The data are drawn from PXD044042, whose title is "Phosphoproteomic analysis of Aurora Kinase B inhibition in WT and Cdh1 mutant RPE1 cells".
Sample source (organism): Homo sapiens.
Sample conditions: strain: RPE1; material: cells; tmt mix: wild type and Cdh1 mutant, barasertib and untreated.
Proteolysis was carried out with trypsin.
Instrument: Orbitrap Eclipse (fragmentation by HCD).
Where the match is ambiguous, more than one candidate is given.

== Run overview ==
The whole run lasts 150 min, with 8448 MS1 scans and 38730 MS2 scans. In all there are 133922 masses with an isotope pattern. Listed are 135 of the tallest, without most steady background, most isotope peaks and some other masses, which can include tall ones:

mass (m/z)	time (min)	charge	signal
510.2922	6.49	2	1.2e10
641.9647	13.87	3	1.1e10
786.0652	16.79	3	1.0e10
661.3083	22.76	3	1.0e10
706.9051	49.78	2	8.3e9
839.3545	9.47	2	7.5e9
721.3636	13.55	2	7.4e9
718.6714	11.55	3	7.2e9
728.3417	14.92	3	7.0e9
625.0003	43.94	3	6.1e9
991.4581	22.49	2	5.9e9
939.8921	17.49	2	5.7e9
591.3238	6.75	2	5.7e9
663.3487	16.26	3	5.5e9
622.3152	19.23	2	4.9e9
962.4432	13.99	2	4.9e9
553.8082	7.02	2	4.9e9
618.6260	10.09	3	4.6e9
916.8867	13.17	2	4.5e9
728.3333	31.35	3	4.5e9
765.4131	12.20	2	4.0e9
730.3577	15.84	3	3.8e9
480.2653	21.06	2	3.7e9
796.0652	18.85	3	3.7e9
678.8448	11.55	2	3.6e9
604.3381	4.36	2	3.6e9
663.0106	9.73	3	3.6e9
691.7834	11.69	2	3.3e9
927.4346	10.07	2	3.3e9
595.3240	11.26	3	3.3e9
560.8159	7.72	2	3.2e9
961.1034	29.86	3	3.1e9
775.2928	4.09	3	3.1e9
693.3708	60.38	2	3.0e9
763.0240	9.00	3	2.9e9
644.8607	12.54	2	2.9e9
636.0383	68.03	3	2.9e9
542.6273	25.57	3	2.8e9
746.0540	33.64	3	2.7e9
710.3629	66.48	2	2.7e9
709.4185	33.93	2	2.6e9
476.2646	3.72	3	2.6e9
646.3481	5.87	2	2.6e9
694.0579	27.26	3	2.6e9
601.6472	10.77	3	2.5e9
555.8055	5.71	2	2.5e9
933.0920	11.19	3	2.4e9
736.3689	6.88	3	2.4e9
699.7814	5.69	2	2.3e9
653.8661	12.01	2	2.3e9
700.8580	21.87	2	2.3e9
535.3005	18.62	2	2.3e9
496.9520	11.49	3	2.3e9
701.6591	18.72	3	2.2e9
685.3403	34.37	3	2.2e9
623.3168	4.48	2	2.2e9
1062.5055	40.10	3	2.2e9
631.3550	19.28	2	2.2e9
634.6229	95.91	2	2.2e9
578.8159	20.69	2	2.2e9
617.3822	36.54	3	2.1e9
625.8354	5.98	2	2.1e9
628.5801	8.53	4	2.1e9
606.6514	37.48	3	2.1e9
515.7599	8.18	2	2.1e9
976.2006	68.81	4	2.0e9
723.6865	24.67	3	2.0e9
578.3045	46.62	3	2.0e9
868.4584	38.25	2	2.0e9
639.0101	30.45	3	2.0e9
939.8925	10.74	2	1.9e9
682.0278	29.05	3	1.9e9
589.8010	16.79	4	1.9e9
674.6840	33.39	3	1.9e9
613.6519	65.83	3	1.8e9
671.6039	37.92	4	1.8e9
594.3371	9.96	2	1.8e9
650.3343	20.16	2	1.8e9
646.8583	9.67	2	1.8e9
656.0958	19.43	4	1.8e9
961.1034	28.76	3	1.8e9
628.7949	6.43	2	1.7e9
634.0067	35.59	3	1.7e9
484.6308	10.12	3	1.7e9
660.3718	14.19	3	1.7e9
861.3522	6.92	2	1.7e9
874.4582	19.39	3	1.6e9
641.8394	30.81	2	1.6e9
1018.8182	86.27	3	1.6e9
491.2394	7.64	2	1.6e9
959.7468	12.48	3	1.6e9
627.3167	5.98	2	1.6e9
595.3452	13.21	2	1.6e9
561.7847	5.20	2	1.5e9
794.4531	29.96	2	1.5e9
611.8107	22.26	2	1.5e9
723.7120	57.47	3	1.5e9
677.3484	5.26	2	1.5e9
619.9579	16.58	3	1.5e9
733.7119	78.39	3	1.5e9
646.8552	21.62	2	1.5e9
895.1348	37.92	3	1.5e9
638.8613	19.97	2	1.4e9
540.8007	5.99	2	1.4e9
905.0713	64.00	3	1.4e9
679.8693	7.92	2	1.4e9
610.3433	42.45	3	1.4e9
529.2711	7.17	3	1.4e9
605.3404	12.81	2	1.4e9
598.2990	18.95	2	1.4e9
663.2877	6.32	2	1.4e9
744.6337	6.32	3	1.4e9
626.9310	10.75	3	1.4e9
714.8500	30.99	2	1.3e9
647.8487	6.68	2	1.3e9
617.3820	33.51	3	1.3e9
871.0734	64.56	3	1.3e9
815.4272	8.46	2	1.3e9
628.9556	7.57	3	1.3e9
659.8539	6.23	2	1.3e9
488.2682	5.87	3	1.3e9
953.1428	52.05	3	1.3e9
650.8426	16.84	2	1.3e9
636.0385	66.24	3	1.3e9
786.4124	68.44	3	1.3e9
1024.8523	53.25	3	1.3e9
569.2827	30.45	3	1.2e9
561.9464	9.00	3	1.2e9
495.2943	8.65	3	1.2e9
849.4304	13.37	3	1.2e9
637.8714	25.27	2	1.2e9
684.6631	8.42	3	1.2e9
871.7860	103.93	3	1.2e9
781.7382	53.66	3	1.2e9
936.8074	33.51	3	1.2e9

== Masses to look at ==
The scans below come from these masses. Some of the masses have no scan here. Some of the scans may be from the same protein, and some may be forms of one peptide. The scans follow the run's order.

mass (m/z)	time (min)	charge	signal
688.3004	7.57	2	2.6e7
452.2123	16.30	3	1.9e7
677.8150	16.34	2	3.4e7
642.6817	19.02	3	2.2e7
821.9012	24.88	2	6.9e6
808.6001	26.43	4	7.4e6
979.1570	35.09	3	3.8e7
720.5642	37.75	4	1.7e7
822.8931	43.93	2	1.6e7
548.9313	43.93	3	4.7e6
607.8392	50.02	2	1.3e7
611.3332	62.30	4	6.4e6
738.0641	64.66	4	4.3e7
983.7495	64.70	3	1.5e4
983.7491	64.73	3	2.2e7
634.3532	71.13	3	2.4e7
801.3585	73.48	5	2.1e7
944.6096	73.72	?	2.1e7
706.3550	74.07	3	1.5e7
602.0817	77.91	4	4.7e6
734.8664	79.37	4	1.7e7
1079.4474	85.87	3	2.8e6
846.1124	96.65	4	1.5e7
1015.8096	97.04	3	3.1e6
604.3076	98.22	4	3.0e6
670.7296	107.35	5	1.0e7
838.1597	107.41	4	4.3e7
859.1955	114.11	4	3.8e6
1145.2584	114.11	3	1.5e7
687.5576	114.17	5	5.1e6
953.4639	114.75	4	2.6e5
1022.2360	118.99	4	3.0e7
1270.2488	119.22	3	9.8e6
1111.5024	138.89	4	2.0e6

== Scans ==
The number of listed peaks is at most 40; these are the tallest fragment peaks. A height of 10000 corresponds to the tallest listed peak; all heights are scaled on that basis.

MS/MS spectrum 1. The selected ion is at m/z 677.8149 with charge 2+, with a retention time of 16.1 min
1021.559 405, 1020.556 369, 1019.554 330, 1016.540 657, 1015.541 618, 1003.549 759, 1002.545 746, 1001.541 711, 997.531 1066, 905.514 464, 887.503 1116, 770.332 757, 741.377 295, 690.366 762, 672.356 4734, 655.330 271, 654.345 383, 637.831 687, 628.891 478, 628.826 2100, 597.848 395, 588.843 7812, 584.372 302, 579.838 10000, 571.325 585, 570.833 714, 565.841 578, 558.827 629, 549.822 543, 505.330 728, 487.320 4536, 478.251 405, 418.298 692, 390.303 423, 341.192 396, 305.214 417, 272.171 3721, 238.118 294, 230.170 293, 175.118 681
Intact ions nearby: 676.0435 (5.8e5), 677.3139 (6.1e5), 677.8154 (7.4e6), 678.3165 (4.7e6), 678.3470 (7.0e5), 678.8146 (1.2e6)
Annotated peaks:
175.118,y1+
272.171,y2+
770.332,y6+
418.298,b1+
341.192,y3-H3PO4+
478.251,y4-H3PO4+
672.356,y6-H3PO4+
487.320,b2-H3PO4+
584.372,b3-H3PO4+
390.303,a1+
654.345,a3+
628.826,p-H3PO4++
305.214,whole tag
Peptide candidates:
  (+304.21)-LS(+79.97)PPHS(+79.97)PR, 0.99
From: Rho guanine nucleotide exchange factor 2 (ARHGEF2, Q92974)

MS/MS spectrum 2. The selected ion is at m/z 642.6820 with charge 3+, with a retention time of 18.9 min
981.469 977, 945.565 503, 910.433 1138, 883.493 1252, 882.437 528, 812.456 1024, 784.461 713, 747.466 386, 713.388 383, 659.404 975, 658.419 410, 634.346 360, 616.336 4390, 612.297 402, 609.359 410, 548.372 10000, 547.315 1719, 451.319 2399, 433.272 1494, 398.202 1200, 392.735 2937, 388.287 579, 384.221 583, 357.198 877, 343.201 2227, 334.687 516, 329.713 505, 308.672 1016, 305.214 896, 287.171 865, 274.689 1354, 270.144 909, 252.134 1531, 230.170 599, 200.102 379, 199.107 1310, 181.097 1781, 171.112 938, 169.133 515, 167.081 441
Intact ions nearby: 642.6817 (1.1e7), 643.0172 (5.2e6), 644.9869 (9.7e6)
Annotated peaks:
451.319,y1+
548.372,y2+
274.689,y2++
747.466,y4+
945.565,y6+
433.272,b1+
547.315,b2+
910.433,b5+
981.469,b6+
658.419,y3-H2O+
659.404,y3-NH3+
616.336,b3-H3PO4+
713.388,b4-H3PO4+
812.456,b5-H3PO4+
883.493,b6-H3PO4+
882.437,a5+
171.112,internal-VA
181.097,internal-PT-H2O
199.107,internal-PT
200.102,internal-AQ
252.134,internal-APT-H2O
270.144,internal-APT
398.202,internal-PTAQ
305.214,whole tag
Peptide candidates:
  (+304.21)-QNS(+79.97)PVAPTAQPK(+304.21), 0.99
From: Coiled-coil and C2 domain-containing protein 1A (CC2D1A, Q6P1N0)

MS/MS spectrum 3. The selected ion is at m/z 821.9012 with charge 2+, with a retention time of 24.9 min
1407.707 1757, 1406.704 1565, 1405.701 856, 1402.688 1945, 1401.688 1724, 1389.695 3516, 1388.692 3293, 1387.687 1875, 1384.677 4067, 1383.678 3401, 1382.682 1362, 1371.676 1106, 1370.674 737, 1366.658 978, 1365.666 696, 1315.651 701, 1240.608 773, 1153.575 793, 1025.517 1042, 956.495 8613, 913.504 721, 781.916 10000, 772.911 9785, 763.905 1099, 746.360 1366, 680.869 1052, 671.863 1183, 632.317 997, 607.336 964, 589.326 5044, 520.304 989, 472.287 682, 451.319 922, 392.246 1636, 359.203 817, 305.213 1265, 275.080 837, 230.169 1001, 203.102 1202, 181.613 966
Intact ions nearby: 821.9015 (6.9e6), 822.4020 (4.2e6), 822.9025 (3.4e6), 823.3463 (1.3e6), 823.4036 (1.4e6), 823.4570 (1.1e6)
Annotated peaks:
203.102,y2+
359.203,y3+
472.287,y4+
632.317,y5+
746.360,y6+
956.495,y8+
392.246,b1+
520.304,b2+
1025.517,y9-H3PO4+
1153.575,y10-H3PO4+
589.326,b3-H3PO4+
913.504,b6-H3PO4+
671.863,b9-H3PO4++
772.911,p-H3PO4++
275.080,internal-NC(+57.02)
305.213,whole tag
Peptide candidates:
  (+304.21)-SQS(+79.97)PINC(+57.02)IRPS, 0.99
From: PPP2R1A-PPP2R2A-interacting phosphatase regulator 1 (PABIR1, Q96E09)

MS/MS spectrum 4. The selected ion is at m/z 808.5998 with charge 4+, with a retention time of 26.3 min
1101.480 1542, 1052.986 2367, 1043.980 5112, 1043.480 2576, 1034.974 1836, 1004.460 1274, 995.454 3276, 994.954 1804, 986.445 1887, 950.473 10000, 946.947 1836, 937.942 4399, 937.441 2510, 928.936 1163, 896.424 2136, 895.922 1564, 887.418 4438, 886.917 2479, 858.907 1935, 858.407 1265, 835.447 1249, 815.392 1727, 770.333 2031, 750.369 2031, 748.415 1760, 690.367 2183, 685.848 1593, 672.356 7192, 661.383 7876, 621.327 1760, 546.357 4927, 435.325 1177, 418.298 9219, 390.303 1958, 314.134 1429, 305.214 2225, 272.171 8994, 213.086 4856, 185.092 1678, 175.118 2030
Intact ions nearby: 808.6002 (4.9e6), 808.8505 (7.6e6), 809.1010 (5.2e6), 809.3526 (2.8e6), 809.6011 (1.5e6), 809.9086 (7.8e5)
Annotated peaks:
175.118,y1+
272.171,y2+
770.333,y6+
418.298,b1+
546.357,b2+
661.383,b3+
748.415,b4+
835.447,b5+
950.473,b6+
672.356,y6-H3PO4+
390.303,a1+
185.092,internal-DP-CO
213.086,internal-DP
314.134,internal-PDT
305.214,whole tag
Peptide candidates:
  (+304.21)-LQDSSDPDTGSEEEGSSRLS(+79.97)PPHS(+79.97)PR, 0.35
  (+304.21)-LQDSSDPDT(+79.97)GSEEEGSSRLSPPHS(+79.97)PR, 0.30
  (+304.21)-LQDSSDPDTGSEEEGSS(+79.97)RLSPPHS(+79.97)PR, 0.05
  (+304.21)-LQDSSDPDTGS(+79.97)EEEGSSRLSPPHS(+79.97)PR, 0.05
From: Rho guanine nucleotide exchange factor 2 (ARHGEF2, Q92974), if the peptide is right

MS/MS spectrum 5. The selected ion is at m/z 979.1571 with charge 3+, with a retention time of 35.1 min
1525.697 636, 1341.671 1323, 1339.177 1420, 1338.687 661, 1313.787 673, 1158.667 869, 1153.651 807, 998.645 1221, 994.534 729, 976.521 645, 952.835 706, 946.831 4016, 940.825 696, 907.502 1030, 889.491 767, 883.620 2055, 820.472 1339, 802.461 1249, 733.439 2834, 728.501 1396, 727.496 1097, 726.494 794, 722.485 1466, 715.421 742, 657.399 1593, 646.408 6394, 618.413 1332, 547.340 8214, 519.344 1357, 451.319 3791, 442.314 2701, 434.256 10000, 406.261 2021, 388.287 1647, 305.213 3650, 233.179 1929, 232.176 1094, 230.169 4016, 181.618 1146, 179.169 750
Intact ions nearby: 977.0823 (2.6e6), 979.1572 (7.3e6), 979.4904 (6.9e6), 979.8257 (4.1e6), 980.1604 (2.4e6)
Annotated peaks:
451.319,y1+
883.620,y2+
442.314,y2++
998.645,y3+
1313.787,y6+
657.399,y6++
434.256,b1+
547.340,b2+
646.408,b3+
733.439,b4+
820.472,b5+
907.502,b6+
994.534,b7+
802.461,b5-H2O+
889.491,b6-H2O+
976.521,b7-H2O+
406.261,a1+
519.344,a2+
618.413,a3+
305.213,whole tag
Peptide candidates:
  (+304.21)-ELVSSSSSGS(+79.97)DSDSEVDK(+304.21)K(+304.21), 0.35
  (+304.21)-ELVSSSSS(+79.97)GSDSDSEVDK(+304.21)K(+304.21), 0.30
  (+304.21)-ELVSSSSSGSDS(+79.97)DSEVDK(+304.21)K(+304.21), 0.25
From: Activated RNA polymerase II transcriptional coactivator p15 (SUB1, P53999)

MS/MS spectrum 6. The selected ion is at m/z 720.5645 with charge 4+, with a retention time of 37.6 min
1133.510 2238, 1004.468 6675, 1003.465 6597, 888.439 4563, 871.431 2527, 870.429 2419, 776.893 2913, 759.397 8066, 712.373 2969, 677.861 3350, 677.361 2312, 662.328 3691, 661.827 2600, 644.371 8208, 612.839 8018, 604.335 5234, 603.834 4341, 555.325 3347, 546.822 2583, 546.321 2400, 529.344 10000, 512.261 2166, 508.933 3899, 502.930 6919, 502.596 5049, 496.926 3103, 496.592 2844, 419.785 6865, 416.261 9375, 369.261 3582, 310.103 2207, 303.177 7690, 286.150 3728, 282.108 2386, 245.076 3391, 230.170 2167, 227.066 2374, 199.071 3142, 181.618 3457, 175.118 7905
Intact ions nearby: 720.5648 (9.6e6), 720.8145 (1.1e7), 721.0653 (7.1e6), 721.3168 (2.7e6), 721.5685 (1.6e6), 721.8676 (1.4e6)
Annotated peaks:
175.118,y1+
303.177,y2+
416.261,y3+
529.344,y4+
644.371,y5+
759.397,y6+
888.439,y7+
1003.465,y8+
369.261,b1++
419.785,b2++
661.827,b6++
286.150,y2-NH3+
870.429,y7-H2O+
555.325,b5-H3PO4++
612.839,b6-H3PO4++
677.361,b7-H3PO4++
227.066,internal-DE-H2O
245.076,internal-DE
662.328,b6++ M+1
677.861,b7-H3PO4++ M+1
871.431,y7-H2O+ M+1
1004.468,y8+ M+1
Peptide candidates:
  (+304.21)-K(+304.21)TSS(+79.97)DDES(+79.97)EEDEDDLLQR, 0.60
  (+304.21)-K(+304.21)TS(+79.97)SDDES(+79.97)EEDEDDLLQR, 0.35
From: U3 small nucleolar RNA-associated protein 18 homolog (UTP18, Q9Y5J1)

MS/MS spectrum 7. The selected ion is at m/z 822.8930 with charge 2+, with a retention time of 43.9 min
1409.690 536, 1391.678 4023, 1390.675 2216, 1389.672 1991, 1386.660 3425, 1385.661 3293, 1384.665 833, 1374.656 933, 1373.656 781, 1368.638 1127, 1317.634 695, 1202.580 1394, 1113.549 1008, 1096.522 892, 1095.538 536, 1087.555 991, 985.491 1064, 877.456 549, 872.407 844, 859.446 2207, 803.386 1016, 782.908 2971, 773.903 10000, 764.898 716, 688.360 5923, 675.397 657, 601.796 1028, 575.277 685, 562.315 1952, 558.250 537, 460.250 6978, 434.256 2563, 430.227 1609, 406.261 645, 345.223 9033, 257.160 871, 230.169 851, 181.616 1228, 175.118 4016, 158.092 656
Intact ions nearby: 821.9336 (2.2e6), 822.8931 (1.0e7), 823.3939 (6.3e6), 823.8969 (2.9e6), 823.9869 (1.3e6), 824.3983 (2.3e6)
Annotated peaks:
175.118,y1+
345.223,y3+
460.250,y4+
575.277,y5+
688.360,y6+
803.386,y7+
434.256,b1+
562.315,b2+
675.397,b3+
158.092,y1-NH3+
257.160,y2-NH3+
558.250,y5-NH3+
872.407,y8-H3PO4+
985.491,y9-H3PO4+
1113.549,y10-H3PO4+
859.446,b5-H3PO4+
1087.555,b7-H3PO4+
1202.580,b8-H3PO4+
406.261,a1+
773.903,p-H3PO4++
Peptide candidates:
  (+304.21)-EQIS(+79.97)DIDDAVR, 0.99
From: Activated RNA polymerase II transcriptional coactivator p15 (SUB1, P53999)

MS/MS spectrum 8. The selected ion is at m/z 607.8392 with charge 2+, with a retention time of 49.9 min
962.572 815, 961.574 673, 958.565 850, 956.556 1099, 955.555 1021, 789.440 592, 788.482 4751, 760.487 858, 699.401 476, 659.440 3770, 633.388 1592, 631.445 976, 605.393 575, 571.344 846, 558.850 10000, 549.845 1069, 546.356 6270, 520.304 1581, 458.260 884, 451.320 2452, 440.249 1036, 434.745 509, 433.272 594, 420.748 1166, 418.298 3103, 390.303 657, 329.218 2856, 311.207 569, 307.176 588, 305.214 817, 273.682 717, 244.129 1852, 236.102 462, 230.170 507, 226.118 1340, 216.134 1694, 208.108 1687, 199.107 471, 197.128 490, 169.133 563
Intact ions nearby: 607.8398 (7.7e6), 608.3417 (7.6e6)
Annotated peaks: none made
Peptide candidates: no reliable match

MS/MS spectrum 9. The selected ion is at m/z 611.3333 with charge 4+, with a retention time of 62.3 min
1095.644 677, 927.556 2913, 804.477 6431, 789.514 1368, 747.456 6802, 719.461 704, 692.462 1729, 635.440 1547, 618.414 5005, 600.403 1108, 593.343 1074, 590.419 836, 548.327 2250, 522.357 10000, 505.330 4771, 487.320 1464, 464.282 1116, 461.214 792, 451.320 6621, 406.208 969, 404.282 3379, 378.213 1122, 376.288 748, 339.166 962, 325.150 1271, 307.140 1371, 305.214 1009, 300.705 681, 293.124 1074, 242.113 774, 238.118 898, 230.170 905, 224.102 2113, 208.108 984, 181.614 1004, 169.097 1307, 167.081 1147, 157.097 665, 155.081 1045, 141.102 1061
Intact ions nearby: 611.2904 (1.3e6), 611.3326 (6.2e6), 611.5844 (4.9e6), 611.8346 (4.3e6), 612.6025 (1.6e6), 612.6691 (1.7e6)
Annotated peaks:
451.320,y1+
522.357,y2+
635.440,y3+
692.462,y4+
789.514,y5+
404.282,b1+
505.330,b2+
618.414,b3+
747.456,b4+
804.477,b5+
487.320,b2-H2O+
600.403,b3-H2O+
376.288,a1+
590.419,a3+
719.461,a4+
141.102,internal-AP-CO
155.081,internal-GP
169.097,internal-AP
224.102,internal-GPS-H2O
242.113,internal-GPS
305.214,whole tag
Peptide candidates:
  (+304.21)-VTLEGPSATAPASS(+79.97)PGLAK(+304.21), 0.50
  (+304.21)-VTLEGPS(+79.97)ATAPASSPGLAK(+304.21), 0.20
  (+304.21)-VTLEGPSATAPAS(+79.97)SPGLAK(+304.21), 0.15
  (+304.21)-VTLEGPSAT(+79.97)APASSPGLAK(+304.21), 0.10
From: Coiled-coil and C2 domain-containing protein 1A (CC2D1A, Q6P1N0)

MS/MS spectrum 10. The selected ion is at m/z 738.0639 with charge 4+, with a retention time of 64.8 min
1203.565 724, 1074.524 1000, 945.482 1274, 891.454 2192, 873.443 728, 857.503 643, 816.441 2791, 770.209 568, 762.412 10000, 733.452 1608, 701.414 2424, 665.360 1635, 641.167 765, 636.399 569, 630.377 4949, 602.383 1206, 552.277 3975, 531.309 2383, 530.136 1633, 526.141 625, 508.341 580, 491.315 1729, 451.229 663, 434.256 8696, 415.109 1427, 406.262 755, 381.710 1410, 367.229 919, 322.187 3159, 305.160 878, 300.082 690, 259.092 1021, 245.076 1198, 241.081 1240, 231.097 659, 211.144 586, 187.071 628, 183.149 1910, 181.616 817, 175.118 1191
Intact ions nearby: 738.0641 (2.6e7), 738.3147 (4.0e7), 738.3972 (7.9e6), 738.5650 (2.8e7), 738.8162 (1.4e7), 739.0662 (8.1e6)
Annotated peaks:
175.118,y1+
322.187,y2+
451.229,y3+
552.277,y4+
665.360,y5+
762.412,y6+
381.710,y6++
891.454,y7+
434.256,b1+
531.309,b2+
630.377,b3+
701.414,b4+
816.441,b5+
945.482,b6+
1074.524,b7+
1203.565,b8+
305.160,y2-NH3+
873.443,y7-H2O+
406.262,a1+
602.383,a3+
183.149,internal-PI-CO
187.071,internal-AD
211.144,internal-PI
231.097,internal-TE
241.081,internal-EE-H2O
245.076,internal-DE
259.092,internal-EE
Peptide candidates:
  (+304.21)-EPVADEEEEDS(+79.97)DDDVEPITEFR, 0.99
From: Methylosome subunit pICln (CLNS1A, P54105)

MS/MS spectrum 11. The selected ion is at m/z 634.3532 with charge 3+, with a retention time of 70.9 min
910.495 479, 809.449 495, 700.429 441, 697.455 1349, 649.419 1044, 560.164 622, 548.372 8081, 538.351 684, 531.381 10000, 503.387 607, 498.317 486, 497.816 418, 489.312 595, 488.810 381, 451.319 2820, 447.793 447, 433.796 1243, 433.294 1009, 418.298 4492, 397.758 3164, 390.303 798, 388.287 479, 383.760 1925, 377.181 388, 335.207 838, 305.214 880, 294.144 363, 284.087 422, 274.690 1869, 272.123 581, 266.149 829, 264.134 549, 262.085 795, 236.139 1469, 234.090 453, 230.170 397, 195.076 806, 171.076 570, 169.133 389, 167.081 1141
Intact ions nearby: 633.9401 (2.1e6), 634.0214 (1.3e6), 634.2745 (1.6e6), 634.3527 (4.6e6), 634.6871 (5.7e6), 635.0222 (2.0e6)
Annotated peaks:
451.319,y1+
548.372,y2+
274.690,y2++
649.419,y3+
809.449,y4+
910.495,y5+
418.298,b1+
531.381,b2+
697.455,b4-H3PO4+
390.303,a1+
503.387,a2+
234.090,internal-TC(+57.02)-CO
262.085,internal-TC(+57.02)
305.214,whole tag
Peptide candidates:
  (+304.21)-LLPS(+79.97)PVTC(+57.02)TPK(+304.21), 0.99
From: Zinc finger protein 692 (ZNF692, Q9BU19)

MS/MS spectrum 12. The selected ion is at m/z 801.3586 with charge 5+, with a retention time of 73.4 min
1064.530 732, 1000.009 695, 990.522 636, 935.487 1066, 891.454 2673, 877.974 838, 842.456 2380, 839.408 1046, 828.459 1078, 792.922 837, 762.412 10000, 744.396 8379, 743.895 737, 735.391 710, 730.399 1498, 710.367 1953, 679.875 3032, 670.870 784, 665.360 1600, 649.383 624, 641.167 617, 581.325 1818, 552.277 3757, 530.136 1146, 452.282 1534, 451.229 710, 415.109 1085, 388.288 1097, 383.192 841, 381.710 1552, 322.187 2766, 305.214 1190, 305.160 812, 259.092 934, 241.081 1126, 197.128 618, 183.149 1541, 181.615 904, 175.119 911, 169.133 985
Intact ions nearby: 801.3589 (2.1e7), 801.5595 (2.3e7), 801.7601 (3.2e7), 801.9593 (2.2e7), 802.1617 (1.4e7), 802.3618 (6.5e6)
Relative to scan 10, this peptide measures about 1053.53 Da heavier. The peaks in common include scan 10's y1+, y2+, y3+, y4+, y5+, y6+, y6++ and y7+.
Annotated peaks:
175.119,y1+
322.187,y2+
451.229,y3+
552.277,y4+
665.360,y5+
762.412,y6+
381.710,y6++
891.454,y7+
990.522,y8+
452.282,b1+
581.325,b2+
710.367,b3+
839.408,b4+
679.875,b6++
744.396,b7++
792.922,b8++
842.456,b9++
877.974,b10++
935.487,b11++
1000.009,b12++
1064.530,b13++
305.160,y2-NH3+
670.870,b6-H2O++
735.391,b7-H2O++
169.133,internal-PV-CO
197.128,internal-PV
241.081,internal-EE-H2O
259.092,internal-EE
383.192,internal-PVAD
649.383,internal-ESK(+304.21)
305.214,whole tag
Peptide candidates:
  (+304.21)-FEEESK(+304.21)EPVADEEEEDS(+79.97)DDDVEPITEFR, 0.99
From: Methylosome subunit pICln (CLNS1A, P54105)

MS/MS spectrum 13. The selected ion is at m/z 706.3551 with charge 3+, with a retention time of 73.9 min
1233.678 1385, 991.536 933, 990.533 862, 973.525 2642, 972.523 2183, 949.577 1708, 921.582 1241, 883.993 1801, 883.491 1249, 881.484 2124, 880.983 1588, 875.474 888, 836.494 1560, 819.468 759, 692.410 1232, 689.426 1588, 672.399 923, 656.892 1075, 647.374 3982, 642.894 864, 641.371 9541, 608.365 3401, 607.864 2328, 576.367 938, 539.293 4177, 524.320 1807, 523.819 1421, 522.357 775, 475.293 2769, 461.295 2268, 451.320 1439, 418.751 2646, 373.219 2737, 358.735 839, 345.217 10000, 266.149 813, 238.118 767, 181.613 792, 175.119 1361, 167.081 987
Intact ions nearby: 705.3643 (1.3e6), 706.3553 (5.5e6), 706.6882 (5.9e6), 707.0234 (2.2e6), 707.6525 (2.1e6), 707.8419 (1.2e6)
Annotated peaks:
175.119,y1+
373.219,y3+
689.426,b3+
345.217,b3++
836.494,b4+
418.751,b4++
949.577,b5+
475.293,b5++
523.819,b6++
539.293,y5-H3PO4+
672.399,b3-NH3+
819.468,b4-NH3+
607.864,b8-H3PO4++
921.582,a5+
266.149,internal-PAP
524.320,b6++ M+1
608.365,b8-H3PO4++ M+1
Peptide candidates:
  (+304.21)-RIDFIPVS(+79.97)PAPS(+79.97)PTR, 0.98
From: PPP2R1A-PPP2R2A-interacting phosphatase regulator 1 (PABIR1, Q96E09)

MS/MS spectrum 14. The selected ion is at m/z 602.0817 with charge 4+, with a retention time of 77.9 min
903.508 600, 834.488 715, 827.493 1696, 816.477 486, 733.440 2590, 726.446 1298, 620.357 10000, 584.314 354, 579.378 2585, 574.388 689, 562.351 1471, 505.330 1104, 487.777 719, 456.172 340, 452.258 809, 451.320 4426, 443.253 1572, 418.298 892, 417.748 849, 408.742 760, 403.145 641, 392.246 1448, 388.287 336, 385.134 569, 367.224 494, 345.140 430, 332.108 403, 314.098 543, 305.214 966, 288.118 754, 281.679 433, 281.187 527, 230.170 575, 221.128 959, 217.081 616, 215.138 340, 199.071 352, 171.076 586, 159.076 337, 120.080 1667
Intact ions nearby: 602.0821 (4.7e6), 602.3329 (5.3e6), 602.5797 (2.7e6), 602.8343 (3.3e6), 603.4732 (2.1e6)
Annotated peaks:
451.320,y1+
579.378,y2+
726.446,y3+
827.493,y4+
392.246,b1+
505.330,b2+
620.357,b3+
733.440,b4+
834.488,b5+
562.351,y2-NH3+
281.679,y2-NH3++
816.477,b5-H2O+
903.508,b6-H2O+
159.076,internal-SA
199.071,internal-SE-H2O
215.138,internal-IT
217.081,internal-SE
288.118,internal-SEA
314.098,internal-DSE-H2O
332.108,internal-DSE
345.140,internal-SAAD
403.145,internal-ADSE
120.080,imm(F)
305.214,whole tag
Peptide candidates:
  (+304.21)-SIDITSAADSEAITFQK(+304.21), 0.99
From: Calpain-2 catalytic subunit (CAPN2, P17655)

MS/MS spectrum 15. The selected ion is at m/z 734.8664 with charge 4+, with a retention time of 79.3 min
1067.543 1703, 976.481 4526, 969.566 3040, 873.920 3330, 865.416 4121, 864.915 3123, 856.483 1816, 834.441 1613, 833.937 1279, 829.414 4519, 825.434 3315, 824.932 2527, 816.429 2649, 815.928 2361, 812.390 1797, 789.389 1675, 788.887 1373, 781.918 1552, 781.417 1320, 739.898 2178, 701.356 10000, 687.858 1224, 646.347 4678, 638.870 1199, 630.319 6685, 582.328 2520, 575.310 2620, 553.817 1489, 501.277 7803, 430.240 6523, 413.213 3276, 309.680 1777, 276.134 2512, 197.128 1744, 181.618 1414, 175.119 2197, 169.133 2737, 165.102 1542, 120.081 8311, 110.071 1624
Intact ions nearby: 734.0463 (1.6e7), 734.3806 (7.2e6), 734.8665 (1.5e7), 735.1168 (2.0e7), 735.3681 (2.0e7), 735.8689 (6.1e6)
Annotated peaks:
175.119,y1+
430.240,y4+
501.277,y5+
630.319,y6+
701.356,y7+
829.414,y8+
976.481,y9+
1067.543,b7+
687.858,b10++
788.887,b12++
413.213,y4-NH3+
812.390,y8-NH3+
575.310,b3-H3PO4+
646.347,b4-H3PO4+
856.483,b6-H3PO4+
969.566,b7-H3PO4+
553.817,b8-H3PO4++
582.328,b9-H3PO4++
638.870,b10-H3PO4++
739.898,b12-H3PO4++
833.937,b14-H3PO4++
873.920,b14-H2O++
169.133,internal-PV-CO
197.128,internal-PV
276.134,internal-FQ
110.071,imm(H)
120.081,imm(F)
789.389,b12++ M+1
834.441,b14-H3PO4++ M+1
Peptide candidates:
  (+304.21)-SNS(+79.97)APLIHGLSDTSPVFQAEAPSAR, 0.60
  (+304.21)-S(+79.97)NSAPLIHGLSDTSPVFQAEAPSAR, 0.40
From: PPP2R1A-PPP2R2A-interacting phosphatase regulator 1 (PABIR1, Q96E09)

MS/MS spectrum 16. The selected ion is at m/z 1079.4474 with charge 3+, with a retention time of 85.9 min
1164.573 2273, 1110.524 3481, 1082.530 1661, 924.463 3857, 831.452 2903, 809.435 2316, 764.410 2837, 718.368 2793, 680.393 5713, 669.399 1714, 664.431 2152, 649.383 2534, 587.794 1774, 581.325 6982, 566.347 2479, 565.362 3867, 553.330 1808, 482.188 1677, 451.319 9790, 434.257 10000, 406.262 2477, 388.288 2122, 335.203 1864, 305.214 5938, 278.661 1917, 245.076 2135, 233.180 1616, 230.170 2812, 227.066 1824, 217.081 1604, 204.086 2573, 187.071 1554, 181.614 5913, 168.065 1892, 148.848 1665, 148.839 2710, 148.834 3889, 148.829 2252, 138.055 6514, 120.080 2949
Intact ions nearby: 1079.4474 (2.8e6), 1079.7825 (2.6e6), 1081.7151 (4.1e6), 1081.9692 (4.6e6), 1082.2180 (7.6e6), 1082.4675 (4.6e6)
Annotated peaks: none made
Peptide candidates: no peptide assigned

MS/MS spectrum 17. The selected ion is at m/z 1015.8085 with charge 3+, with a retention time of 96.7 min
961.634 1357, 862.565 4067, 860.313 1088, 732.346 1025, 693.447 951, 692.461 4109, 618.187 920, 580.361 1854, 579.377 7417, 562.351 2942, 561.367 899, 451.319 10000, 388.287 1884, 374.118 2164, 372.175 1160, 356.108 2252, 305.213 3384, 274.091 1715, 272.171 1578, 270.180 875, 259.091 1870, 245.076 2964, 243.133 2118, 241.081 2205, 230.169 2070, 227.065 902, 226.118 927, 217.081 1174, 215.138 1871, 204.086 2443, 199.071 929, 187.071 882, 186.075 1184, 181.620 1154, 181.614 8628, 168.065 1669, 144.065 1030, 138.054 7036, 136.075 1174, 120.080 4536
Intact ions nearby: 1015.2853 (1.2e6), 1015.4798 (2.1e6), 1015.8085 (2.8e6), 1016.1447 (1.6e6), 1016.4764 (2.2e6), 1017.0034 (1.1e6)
Annotated peaks:
451.319,y1+
579.377,y2+
692.461,y3+
862.565,y5+
961.634,y6+
243.133,b2+
372.175,b3+
860.313,b7+
561.367,y2-H2O+
562.351,y2-NH3+
215.138,a2+
187.071,internal-GE
199.071,internal-ES-H2O
217.081,internal-ES
227.065,internal-ED-H2O
241.081,internal-EE-H2O
245.076,internal-ED
259.091,internal-EE
270.180,internal-LVG
356.108,internal-EED-H2O
374.118,internal-EED
120.080,imm(F)
305.213,whole tag
Peptide candidates:
  LEEEDEDEEDGESGC(+57.02)TFLVGLIQK(+304.21), 0.90
From: Calpain-2 catalytic subunit (CAPN2, P17655)

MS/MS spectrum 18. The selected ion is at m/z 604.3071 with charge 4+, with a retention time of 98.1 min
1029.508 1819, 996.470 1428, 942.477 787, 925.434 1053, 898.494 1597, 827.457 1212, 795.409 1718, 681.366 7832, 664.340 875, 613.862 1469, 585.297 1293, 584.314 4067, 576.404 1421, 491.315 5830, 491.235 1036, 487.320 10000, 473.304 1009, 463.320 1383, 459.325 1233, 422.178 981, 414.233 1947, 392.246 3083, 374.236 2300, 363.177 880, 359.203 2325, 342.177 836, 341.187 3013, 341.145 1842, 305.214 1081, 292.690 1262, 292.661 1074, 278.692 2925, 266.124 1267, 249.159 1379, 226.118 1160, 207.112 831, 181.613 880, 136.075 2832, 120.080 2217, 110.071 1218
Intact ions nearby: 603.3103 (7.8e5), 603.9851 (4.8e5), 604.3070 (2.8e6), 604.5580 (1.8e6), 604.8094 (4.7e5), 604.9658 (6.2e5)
Annotated peaks:
359.203,y3+
584.314,y5+
292.661,y5++
681.366,y6+
341.187,y6++
795.409,y7+
942.477,y8+
1029.508,y9+
585.297,b2+
925.434,b6+
996.470,b7+
342.177,y3-NH3+
487.320,b2-H3PO4+
664.340,b3-H2O+
827.457,b6-H3PO4+
898.494,b7-H3PO4+
226.118,internal-PQ
341.145,internal-PAGD
120.080,imm(F)
136.075,imm(Y)
305.214,whole tag
Peptide candidates:
  (+304.21)-S(+79.97)LPAGDALYLSFNPPQPSR, 0.99
From: Rho guanine nucleotide exchange factor 2 (ARHGEF2, Q92974)

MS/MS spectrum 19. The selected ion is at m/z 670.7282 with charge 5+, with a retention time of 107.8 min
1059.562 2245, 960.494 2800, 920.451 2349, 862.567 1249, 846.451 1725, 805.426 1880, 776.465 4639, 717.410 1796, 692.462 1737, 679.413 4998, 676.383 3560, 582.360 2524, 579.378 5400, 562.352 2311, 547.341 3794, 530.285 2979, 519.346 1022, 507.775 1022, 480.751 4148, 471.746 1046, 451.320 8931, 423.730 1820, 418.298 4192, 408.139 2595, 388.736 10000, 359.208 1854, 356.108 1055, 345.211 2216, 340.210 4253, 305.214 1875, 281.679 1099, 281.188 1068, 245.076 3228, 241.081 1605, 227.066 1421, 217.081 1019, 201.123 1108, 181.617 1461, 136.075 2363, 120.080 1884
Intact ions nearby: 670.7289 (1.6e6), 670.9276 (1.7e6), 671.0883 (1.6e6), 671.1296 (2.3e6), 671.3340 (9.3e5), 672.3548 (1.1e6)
Against scan 17, this peptide measures about 304.20 Da heavier. The peaks in common include scan 17's y1+, y2+, y3+ and y5+. Shifted by that mass: that scan's b2+ to 547.341, b3+ to 676.383.
Annotated peaks:
451.320,y1+
579.378,y2+
692.462,y3+
862.567,y5+
418.298,b1+
547.341,b2+
676.383,b3+
805.426,b4+
920.451,b5+
562.352,y2-NH3+
281.679,y2-NH3++
519.346,a2+
120.080,imm(F)
305.214,whole tag
Peptide candidates:
  (+304.21)-LEEEDEDEEDGESGC(+57.02)TFLVGLIQK(+304.21), 0.90
From: Calpain-2 catalytic subunit (CAPN2, P17655)

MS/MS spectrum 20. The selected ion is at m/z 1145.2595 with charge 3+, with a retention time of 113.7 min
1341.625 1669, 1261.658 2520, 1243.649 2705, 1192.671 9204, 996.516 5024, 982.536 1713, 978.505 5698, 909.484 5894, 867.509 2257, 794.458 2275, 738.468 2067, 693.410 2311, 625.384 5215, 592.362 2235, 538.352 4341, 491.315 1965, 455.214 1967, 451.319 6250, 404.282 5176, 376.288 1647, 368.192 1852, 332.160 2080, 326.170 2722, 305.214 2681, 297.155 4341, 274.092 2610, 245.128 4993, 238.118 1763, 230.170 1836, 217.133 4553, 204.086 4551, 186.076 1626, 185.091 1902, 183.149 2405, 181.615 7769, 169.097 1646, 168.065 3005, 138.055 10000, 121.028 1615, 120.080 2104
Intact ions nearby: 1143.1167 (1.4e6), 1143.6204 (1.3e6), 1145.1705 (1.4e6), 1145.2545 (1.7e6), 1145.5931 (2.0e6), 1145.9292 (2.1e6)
Annotated peaks:
451.319,y1+
538.352,y2+
625.384,y3+
738.468,y4+
867.509,y5+
982.536,y6+
1192.671,y8+
404.282,b1+
491.315,b2+
592.362,b3+
693.410,b4+
794.458,b5+
909.484,b6+
996.516,b7+
978.505,b7-H2O+
1261.658,b10-H3PO4+
1341.625,b10-H2O+
376.288,a1+
169.097,internal-PA
185.091,internal-SP
217.133,internal-PF-CO
245.128,internal-PF
297.155,internal-PAQ
326.170,internal-PLD
332.160,internal-SPF
368.192,internal-PAQA
455.214,internal-PLDE
120.080,imm(F)
305.214,whole tag
Peptide candidates:
  (+304.21)-VSTTTDSPVS(+79.97)PAQAASPFIPLDELSSK(+304.21), 0.85
  (+304.21)-VSTTTDSPVSPAQAAS(+79.97)PFIPLDELSSK(+304.21), 0.10
  (+304.21)-VSTTTDS(+79.97)PVSPAQAASPFIPLDELSSK(+304.21), 0.05
From: PPP2R1A-PPP2R2A-interacting phosphatase regulator 1 (PABIR1, Q96E09)

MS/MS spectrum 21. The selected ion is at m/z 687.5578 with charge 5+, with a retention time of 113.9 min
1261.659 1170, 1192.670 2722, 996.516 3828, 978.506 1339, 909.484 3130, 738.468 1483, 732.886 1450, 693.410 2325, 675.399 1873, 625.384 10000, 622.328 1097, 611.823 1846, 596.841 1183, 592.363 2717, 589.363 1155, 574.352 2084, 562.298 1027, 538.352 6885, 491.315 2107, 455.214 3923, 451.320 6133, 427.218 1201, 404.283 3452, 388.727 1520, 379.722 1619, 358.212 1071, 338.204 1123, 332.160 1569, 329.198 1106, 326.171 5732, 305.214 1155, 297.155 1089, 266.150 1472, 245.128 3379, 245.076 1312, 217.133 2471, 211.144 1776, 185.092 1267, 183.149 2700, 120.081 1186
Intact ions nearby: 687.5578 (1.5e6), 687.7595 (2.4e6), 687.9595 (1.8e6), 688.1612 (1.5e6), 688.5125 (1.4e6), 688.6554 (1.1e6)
Same neutral mass as scan 20, in a different charge state and at about the same time. The peaks in common include that scan's b4+, b6+, b7+, y1+, y2+, y3+, y4+ and y8+.
Annotated peaks:
451.320,y1+
538.352,y2+
625.384,y3+
738.468,y4+
1192.670,y8+
596.841,y8++
404.283,b1+
491.315,b2+
592.363,b3+
693.410,b4+
909.484,b6+
996.516,b7+
574.352,b3-H2O+
675.399,b4-H2O+
978.506,b7-H2O+
1261.659,b10-H3PO4+
183.149,internal-IP-CO
185.092,internal-SP
211.144,internal-IP
217.133,internal-PF-CO
245.076,internal-DE
245.128,internal-PF
297.155,internal-PAQ
326.171,internal-PLD
332.160,internal-SPF
358.212,internal-PFI
455.214,internal-PLDE
120.081,imm(F)
305.214,whole tag
Peptide candidates:
  (+304.21)-VSTTTDSPVS(+79.97)PAQAASPFIPLDELSSK(+304.21), 0.60
  (+304.21)-VSTTTDSPVSPAQAAS(+79.97)PFIPLDELSSK(+304.21), 0.25
From: PPP2R1A-PPP2R2A-interacting phosphatase regulator 1 (PABIR1, Q96E09)

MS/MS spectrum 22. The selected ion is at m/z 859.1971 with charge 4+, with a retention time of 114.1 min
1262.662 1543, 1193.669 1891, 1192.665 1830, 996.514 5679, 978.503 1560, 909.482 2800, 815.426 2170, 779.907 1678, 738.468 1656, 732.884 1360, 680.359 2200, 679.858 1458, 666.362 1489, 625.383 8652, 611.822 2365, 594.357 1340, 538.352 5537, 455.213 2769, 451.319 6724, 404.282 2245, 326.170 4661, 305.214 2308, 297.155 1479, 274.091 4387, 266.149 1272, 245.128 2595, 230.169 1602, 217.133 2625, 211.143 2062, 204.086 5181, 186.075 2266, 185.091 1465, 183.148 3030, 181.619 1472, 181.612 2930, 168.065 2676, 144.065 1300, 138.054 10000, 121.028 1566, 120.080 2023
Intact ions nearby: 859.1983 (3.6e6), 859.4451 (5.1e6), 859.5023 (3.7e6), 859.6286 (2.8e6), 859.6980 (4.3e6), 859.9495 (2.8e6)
The same neutral mass as scan 20, at another charge and at about the same time. Recurring here: that scan's b1+, b6+, b7+, y1+, y2+, y3+, y4+ and y8+.
Annotated peaks:
451.319,y1+
538.352,y2+
625.383,y3+
738.468,y4+
1192.665,y8+
404.282,b1+
909.482,b6+
996.514,b7+
978.503,b7-H2O+
297.155,internal-PAQ
326.170,internal-PLD
455.213,internal-PLDE
120.080,imm(F)
305.214,whole tag
1193.669,y8+ M+1
Peptide candidates:
  (+304.21)-VSTTTDSPVS(+79.97)PAQAASPFIPLDELSSK(+304.21), 0.80
  (+304.21)-VSTTTDSPVSPAQAAS(+79.97)PFIPLDELSSK(+304.21), 0.10
From: PPP2R1A-PPP2R2A-interacting phosphatase regulator 1 (PABIR1, Q96E09)

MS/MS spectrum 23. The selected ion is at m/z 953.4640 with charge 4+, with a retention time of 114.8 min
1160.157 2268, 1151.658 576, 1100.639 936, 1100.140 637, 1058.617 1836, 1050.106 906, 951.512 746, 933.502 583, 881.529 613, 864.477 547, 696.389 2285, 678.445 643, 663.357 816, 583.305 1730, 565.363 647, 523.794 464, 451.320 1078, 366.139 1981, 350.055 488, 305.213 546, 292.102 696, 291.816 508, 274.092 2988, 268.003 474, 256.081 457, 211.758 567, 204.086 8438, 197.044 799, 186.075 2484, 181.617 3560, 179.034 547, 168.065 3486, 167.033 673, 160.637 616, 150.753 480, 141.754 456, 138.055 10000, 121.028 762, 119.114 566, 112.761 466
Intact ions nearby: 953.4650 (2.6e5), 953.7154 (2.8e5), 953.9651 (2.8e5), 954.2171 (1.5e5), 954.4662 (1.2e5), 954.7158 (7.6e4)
Annotated peaks:
451.320,y1+
565.363,y2+
678.445,y3+
583.305,b2+
696.389,b3+
864.477,b5+
951.512,b6+
933.502,b6-H2O+
138.055,HexNAc fragment oxonium
168.065,HexNAc-2H2O oxonium
186.075,HexNAc-H2O oxonium
204.086,HexNAc oxonium
274.092,NeuAc-H2O oxonium
292.102,NeuAc oxonium
366.139,HexHexNAc oxonium
1058.617,Y0++
1160.157,Y1++
305.213,whole tag
Peptide candidates:
  (+304.21)-YDLPASINFILNK(+304.21) plus an N-glycan near 1695 Da; its composition is open, 0.90
From: Lysosomal acid lipase/cholesteryl ester hydrolase (LIPA, P38571)

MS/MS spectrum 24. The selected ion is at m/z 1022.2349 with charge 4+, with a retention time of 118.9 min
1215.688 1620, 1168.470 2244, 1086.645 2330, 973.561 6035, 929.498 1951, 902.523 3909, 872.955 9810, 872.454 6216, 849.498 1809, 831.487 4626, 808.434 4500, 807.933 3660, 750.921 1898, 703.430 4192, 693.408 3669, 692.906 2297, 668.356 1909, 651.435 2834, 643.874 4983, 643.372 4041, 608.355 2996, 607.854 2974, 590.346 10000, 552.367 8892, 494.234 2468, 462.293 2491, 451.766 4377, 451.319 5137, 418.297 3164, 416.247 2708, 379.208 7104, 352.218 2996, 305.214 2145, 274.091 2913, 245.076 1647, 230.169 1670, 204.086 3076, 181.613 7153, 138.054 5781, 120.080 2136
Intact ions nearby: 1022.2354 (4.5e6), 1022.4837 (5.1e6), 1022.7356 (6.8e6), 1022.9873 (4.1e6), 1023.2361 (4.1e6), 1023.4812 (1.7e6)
Annotated peaks:
379.208,y3+
494.234,y4+
1168.470,y10+
462.293,b3++
1086.645,b4+
1215.688,b5+
608.355,b5++
643.874,b6++
693.408,b7++
750.921,b8++
808.434,b9++
872.955,b10++
929.498,b11++
120.080,imm(F)
Peptide candidates:
  (+304.21)-K(+304.21)ADYQ(+0.98)AVDDEIEANLEEFDISEDDIDDGFR, 0.90
From: Calpain-2 catalytic subunit (CAPN2, P17655)

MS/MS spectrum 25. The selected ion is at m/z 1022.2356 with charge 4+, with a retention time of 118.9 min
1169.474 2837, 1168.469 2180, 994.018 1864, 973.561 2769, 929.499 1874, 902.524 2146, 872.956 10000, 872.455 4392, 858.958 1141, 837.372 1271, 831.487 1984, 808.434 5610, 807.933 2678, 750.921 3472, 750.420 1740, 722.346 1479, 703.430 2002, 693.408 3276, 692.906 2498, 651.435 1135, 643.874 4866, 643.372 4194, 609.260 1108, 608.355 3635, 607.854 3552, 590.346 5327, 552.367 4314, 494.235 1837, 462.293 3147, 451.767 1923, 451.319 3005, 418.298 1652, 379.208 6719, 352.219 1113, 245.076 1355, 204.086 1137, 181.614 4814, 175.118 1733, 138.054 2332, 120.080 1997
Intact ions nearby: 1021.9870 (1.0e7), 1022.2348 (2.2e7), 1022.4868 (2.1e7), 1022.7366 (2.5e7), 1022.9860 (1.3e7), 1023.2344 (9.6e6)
Annotated peaks:
175.118,y1+
379.208,y3+
494.235,y4+
609.260,y5+
722.346,y6+
837.372,y7+
1168.469,y10+
462.293,b3++
607.854,b5++
643.372,b6++
692.906,b7++
750.420,b8++
807.933,b9++
872.455,b10++
120.080,imm(F)
608.355,b5++ M+1
643.874,b6++ M+1
693.408,b7++ M+1
750.921,b8++ M+1
808.434,b9++ M+1
872.956,b10++ M+1
1169.474,y10+ M+1
Peptide candidates:
  (+304.21)-K(+304.21)ADYQAVDDEIEANLEEFDISEDDIDDGFR picked at isotope +1, 0.70
  (+304.21)-K(+304.21)ADYQAVDDEIEAN(+0.98)LEEFDISEDDIDDGFR, 0.10
From: Calpain-2 catalytic subunit (CAPN2, P17655), if the peptide is right

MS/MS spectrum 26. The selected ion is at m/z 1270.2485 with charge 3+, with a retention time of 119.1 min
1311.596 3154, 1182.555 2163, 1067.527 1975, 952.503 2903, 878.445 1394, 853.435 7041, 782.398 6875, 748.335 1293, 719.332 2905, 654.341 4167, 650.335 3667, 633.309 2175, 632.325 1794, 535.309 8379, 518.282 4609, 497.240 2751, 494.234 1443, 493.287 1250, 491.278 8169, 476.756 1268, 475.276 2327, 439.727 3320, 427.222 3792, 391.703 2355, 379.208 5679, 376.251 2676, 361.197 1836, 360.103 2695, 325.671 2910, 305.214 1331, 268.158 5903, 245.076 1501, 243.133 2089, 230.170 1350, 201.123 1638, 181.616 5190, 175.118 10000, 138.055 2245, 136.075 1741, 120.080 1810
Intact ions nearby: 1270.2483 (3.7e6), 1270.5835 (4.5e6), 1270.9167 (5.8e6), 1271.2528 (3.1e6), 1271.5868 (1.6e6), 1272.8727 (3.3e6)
Annotated peaks:
175.118,y1+
535.309,y4+
268.158,y4++
650.335,y5+
325.671,y5++
878.445,y7+
439.727,y7++
497.240,y8++
719.332,y12++
376.251,b1+
491.278,b2+
654.341,b3+
782.398,b4+
853.435,b5+
952.503,b6+
1067.527,b7+
1182.555,b8+
1311.596,b9+
518.282,y4-NH3+
632.325,y5-H2O+
633.309,y5-NH3+
748.335,y6-NH3+
201.123,internal-IS
243.133,internal-EI
245.076,internal-DE
360.103,internal-DDE
361.197,internal-GFR
120.080,imm(F)
136.075,imm(Y)
305.214,whole tag
Peptide candidates:
  (+304.21)-ADYQAVDDEIEANLEEFDISEDDIDDGFRR, 0.99
From: Calpain-2 catalytic subunit (CAPN2, P17655)

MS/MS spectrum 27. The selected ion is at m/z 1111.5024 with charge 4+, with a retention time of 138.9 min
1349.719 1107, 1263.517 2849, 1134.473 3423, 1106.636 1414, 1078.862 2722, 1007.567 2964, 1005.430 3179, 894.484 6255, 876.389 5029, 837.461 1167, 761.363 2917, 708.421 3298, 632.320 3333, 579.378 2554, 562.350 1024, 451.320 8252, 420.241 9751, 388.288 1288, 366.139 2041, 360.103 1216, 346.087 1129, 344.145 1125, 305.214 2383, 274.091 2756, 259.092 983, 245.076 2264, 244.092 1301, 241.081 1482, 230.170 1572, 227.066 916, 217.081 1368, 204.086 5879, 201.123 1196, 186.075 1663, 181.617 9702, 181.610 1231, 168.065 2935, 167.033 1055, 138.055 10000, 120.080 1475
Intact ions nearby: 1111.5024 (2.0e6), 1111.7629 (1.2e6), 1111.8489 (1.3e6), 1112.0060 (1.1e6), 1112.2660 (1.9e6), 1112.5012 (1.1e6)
Annotated peaks:
451.320,y1+
579.378,y2+
708.421,y3+
837.461,y4+
894.484,y5+
1007.567,y6+
1106.636,y7+
1349.719,y9+
420.241,b1+
632.320,b3+
761.363,b4+
876.389,b5+
1005.430,b6+
1134.473,b7+
1263.517,b8+
562.350,y2-NH3+
217.081,internal-TD
227.066,internal-DE-H2O
241.081,internal-EE-H2O
244.092,internal-NE
245.076,internal-DE
259.092,internal-EE
344.145,internal-DDL
346.087,internal-DDD
360.103,internal-DED
305.214,whole tag
Peptide candidates:
  (+304.21)-DPDEDEEEGTDEDDLEADDDLLAELNEVLGEEQK(+304.21) picked at isotope +1, 0.75
  (+304.21)-DPDEDEEEGTDEDDLEADDDLLAELN(+0.98)EVLGEEQK(+304.21), 0.15
From: Coiled-coil and C2 domain-containing protein 1A (CC2D1A, Q6P1N0)

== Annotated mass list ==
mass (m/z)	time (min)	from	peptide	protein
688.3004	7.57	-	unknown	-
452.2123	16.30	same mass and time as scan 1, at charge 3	(+304.21)-LS(+79.97)PPHS(+79.97)PR	ARHGEF2
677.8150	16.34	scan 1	(+304.21)-LS(+79.97)PPHS(+79.97)PR	ARHGEF2
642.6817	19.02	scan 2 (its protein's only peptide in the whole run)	(+304.21)-QNS(+79.97)PVAPTAQPK(+304.21)	CC2D1A (rests on one peptide)
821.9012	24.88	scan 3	(+304.21)-SQS(+79.97)PINC(+57.02)IRPS	PABIR1
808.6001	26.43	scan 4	(+304.21)-LQDSSDPDTGSEEEGSSRLS(+79.97)PPHS(+79.97)PR (only a guess)	ARHGEF2, if the peptide is right
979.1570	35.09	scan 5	(+304.21)-ELVSSSSSGS(+79.97)DSDSEVDK(+304.21)K(+304.21) (site uncertain)	SUB1
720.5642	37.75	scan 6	(+304.21)-K(+304.21)TSS(+79.97)DDES(+79.97)EEDEDDLLQR (site uncertain)	UTP18
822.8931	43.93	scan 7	(+304.21)-EQIS(+79.97)DIDDAVR	SUB1
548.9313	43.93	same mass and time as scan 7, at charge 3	(+304.21)-EQIS(+79.97)DIDDAVR	SUB1
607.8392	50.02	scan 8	unknown	-
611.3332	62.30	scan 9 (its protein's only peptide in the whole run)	(+304.21)-VTLEGPSATAPASS(+79.97)PGLAK(+304.21) (site uncertain)	CC2D1A (rests on one peptide)
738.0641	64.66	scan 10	(+304.21)-EPVADEEEEDS(+79.97)DDDVEPITEFR	CLNS1A
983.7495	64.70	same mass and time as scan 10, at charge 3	(+304.21)-EPVADEEEEDS(+79.97)DDDVEPITEFR	CLNS1A
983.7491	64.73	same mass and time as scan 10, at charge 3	(+304.21)-EPVADEEEEDS(+79.97)DDDVEPITEFR	CLNS1A
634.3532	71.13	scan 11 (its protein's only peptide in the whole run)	(+304.21)-LLPS(+79.97)PVTC(+57.02)TPK(+304.21)	ZNF692 (rests on one peptide)
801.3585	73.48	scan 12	(+304.21)-FEEESK(+304.21)EPVADEEEEDS(+79.97)DDDVEPITEFR	CLNS1A
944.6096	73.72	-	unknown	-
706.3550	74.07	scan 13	(+304.21)-RIDFIPVS(+79.97)PAPS(+79.97)PTR	PABIR1
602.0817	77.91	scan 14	(+304.21)-SIDITSAADSEAITFQK(+304.21)	CAPN2
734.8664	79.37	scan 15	(+304.21)-SNS(+79.97)APLIHGLSDTSPVFQAEAPSAR (site uncertain)	PABIR1
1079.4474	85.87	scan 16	unknown	-
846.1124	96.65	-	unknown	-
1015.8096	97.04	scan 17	LEEEDEDEEDGESGC(+57.02)TFLVGLIQK(+304.21)	CAPN2
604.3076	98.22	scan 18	(+304.21)-S(+79.97)LPAGDALYLSFNPPQPSR	ARHGEF2
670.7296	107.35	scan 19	(+304.21)-LEEEDEDEEDGESGC(+57.02)TFLVGLIQK(+304.21)	CAPN2
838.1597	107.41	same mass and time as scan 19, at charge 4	(+304.21)-LEEEDEDEEDGESGC(+57.02)TFLVGLIQK(+304.21)	CAPN2
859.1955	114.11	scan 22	(+304.21)-VSTTTDSPVS(+79.97)PAQAASPFIPLDELSSK(+304.21) (site uncertain)	PABIR1
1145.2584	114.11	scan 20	(+304.21)-VSTTTDSPVS(+79.97)PAQAASPFIPLDELSSK(+304.21) (site uncertain)	PABIR1
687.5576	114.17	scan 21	(+304.21)-VSTTTDSPVS(+79.97)PAQAASPFIPLDELSSK(+304.21) (site uncertain)	PABIR1
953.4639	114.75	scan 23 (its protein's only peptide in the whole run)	(+304.21)-YDLPASINFILNK(+304.21) with an N-glycan of about 1695 Da, composition not settled	LIPA (rests on one peptide)
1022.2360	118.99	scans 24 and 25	(+304.21)-K(+304.21)ADYQ(+0.98)AVDDEIEANLEEFDISEDDIDDGFR	CAPN2
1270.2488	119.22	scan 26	(+304.21)-ADYQAVDDEIEANLEEFDISEDDIDDGFRR	CAPN2
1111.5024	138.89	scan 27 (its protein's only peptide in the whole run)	(+304.21)-DPDEDEEEGTDEDDLEADDDLLAELNEVLGEEQK(+304.21) picked at isotope +1 (uncertain)	CC2D1A (rests on one peptide)

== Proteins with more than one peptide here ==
- Scans 1 and 18: 2 peptides of Rho guanine nucleotide exchange factor 2 (ARHGEF2, Q92974). These scans cover residues 886-904 and 955-962 of its 986 residues. Scan 4 may belong here too.
- Scans 2, 9 and 27: 3 peptides of Coiled-coil and C2 domain-containing protein 1A (CC2D1A, Q6P1N0). These scans cover residues 83-116, 226-244 and 453-464 of its 951 residues.
- Scans 3, 13, 15, 20, 21 and 22: 4 peptides of PPP2R1A-PPP2R2A-interacting phosphatase regulator 1 (PABIR1, Q96E09). These scans cover residues 35-59, 136-150, 187-197 and 261-287 of its 287 residues.
- Scans 5 and 7: 2 peptides of Activated RNA polymerase II transcriptional coactivator p15 (SUB1, P53999). These scans cover residues 6-24 and 115-125 of its 127 residues.
- Scans 10 and 12: 2 peptides of Methylosome subunit pICln (CLNS1A, P54105). These scans cover residues 86-113 of its 237 residues.
- Scans 14, 17, 19, 24 and 26: 4 peptides of Calpain-2 catalytic subunit (CAPN2, P17655). These scans cover residues 241-257, 391-414 and 506-536 of its 700 residues. Scan 25 may belong here too.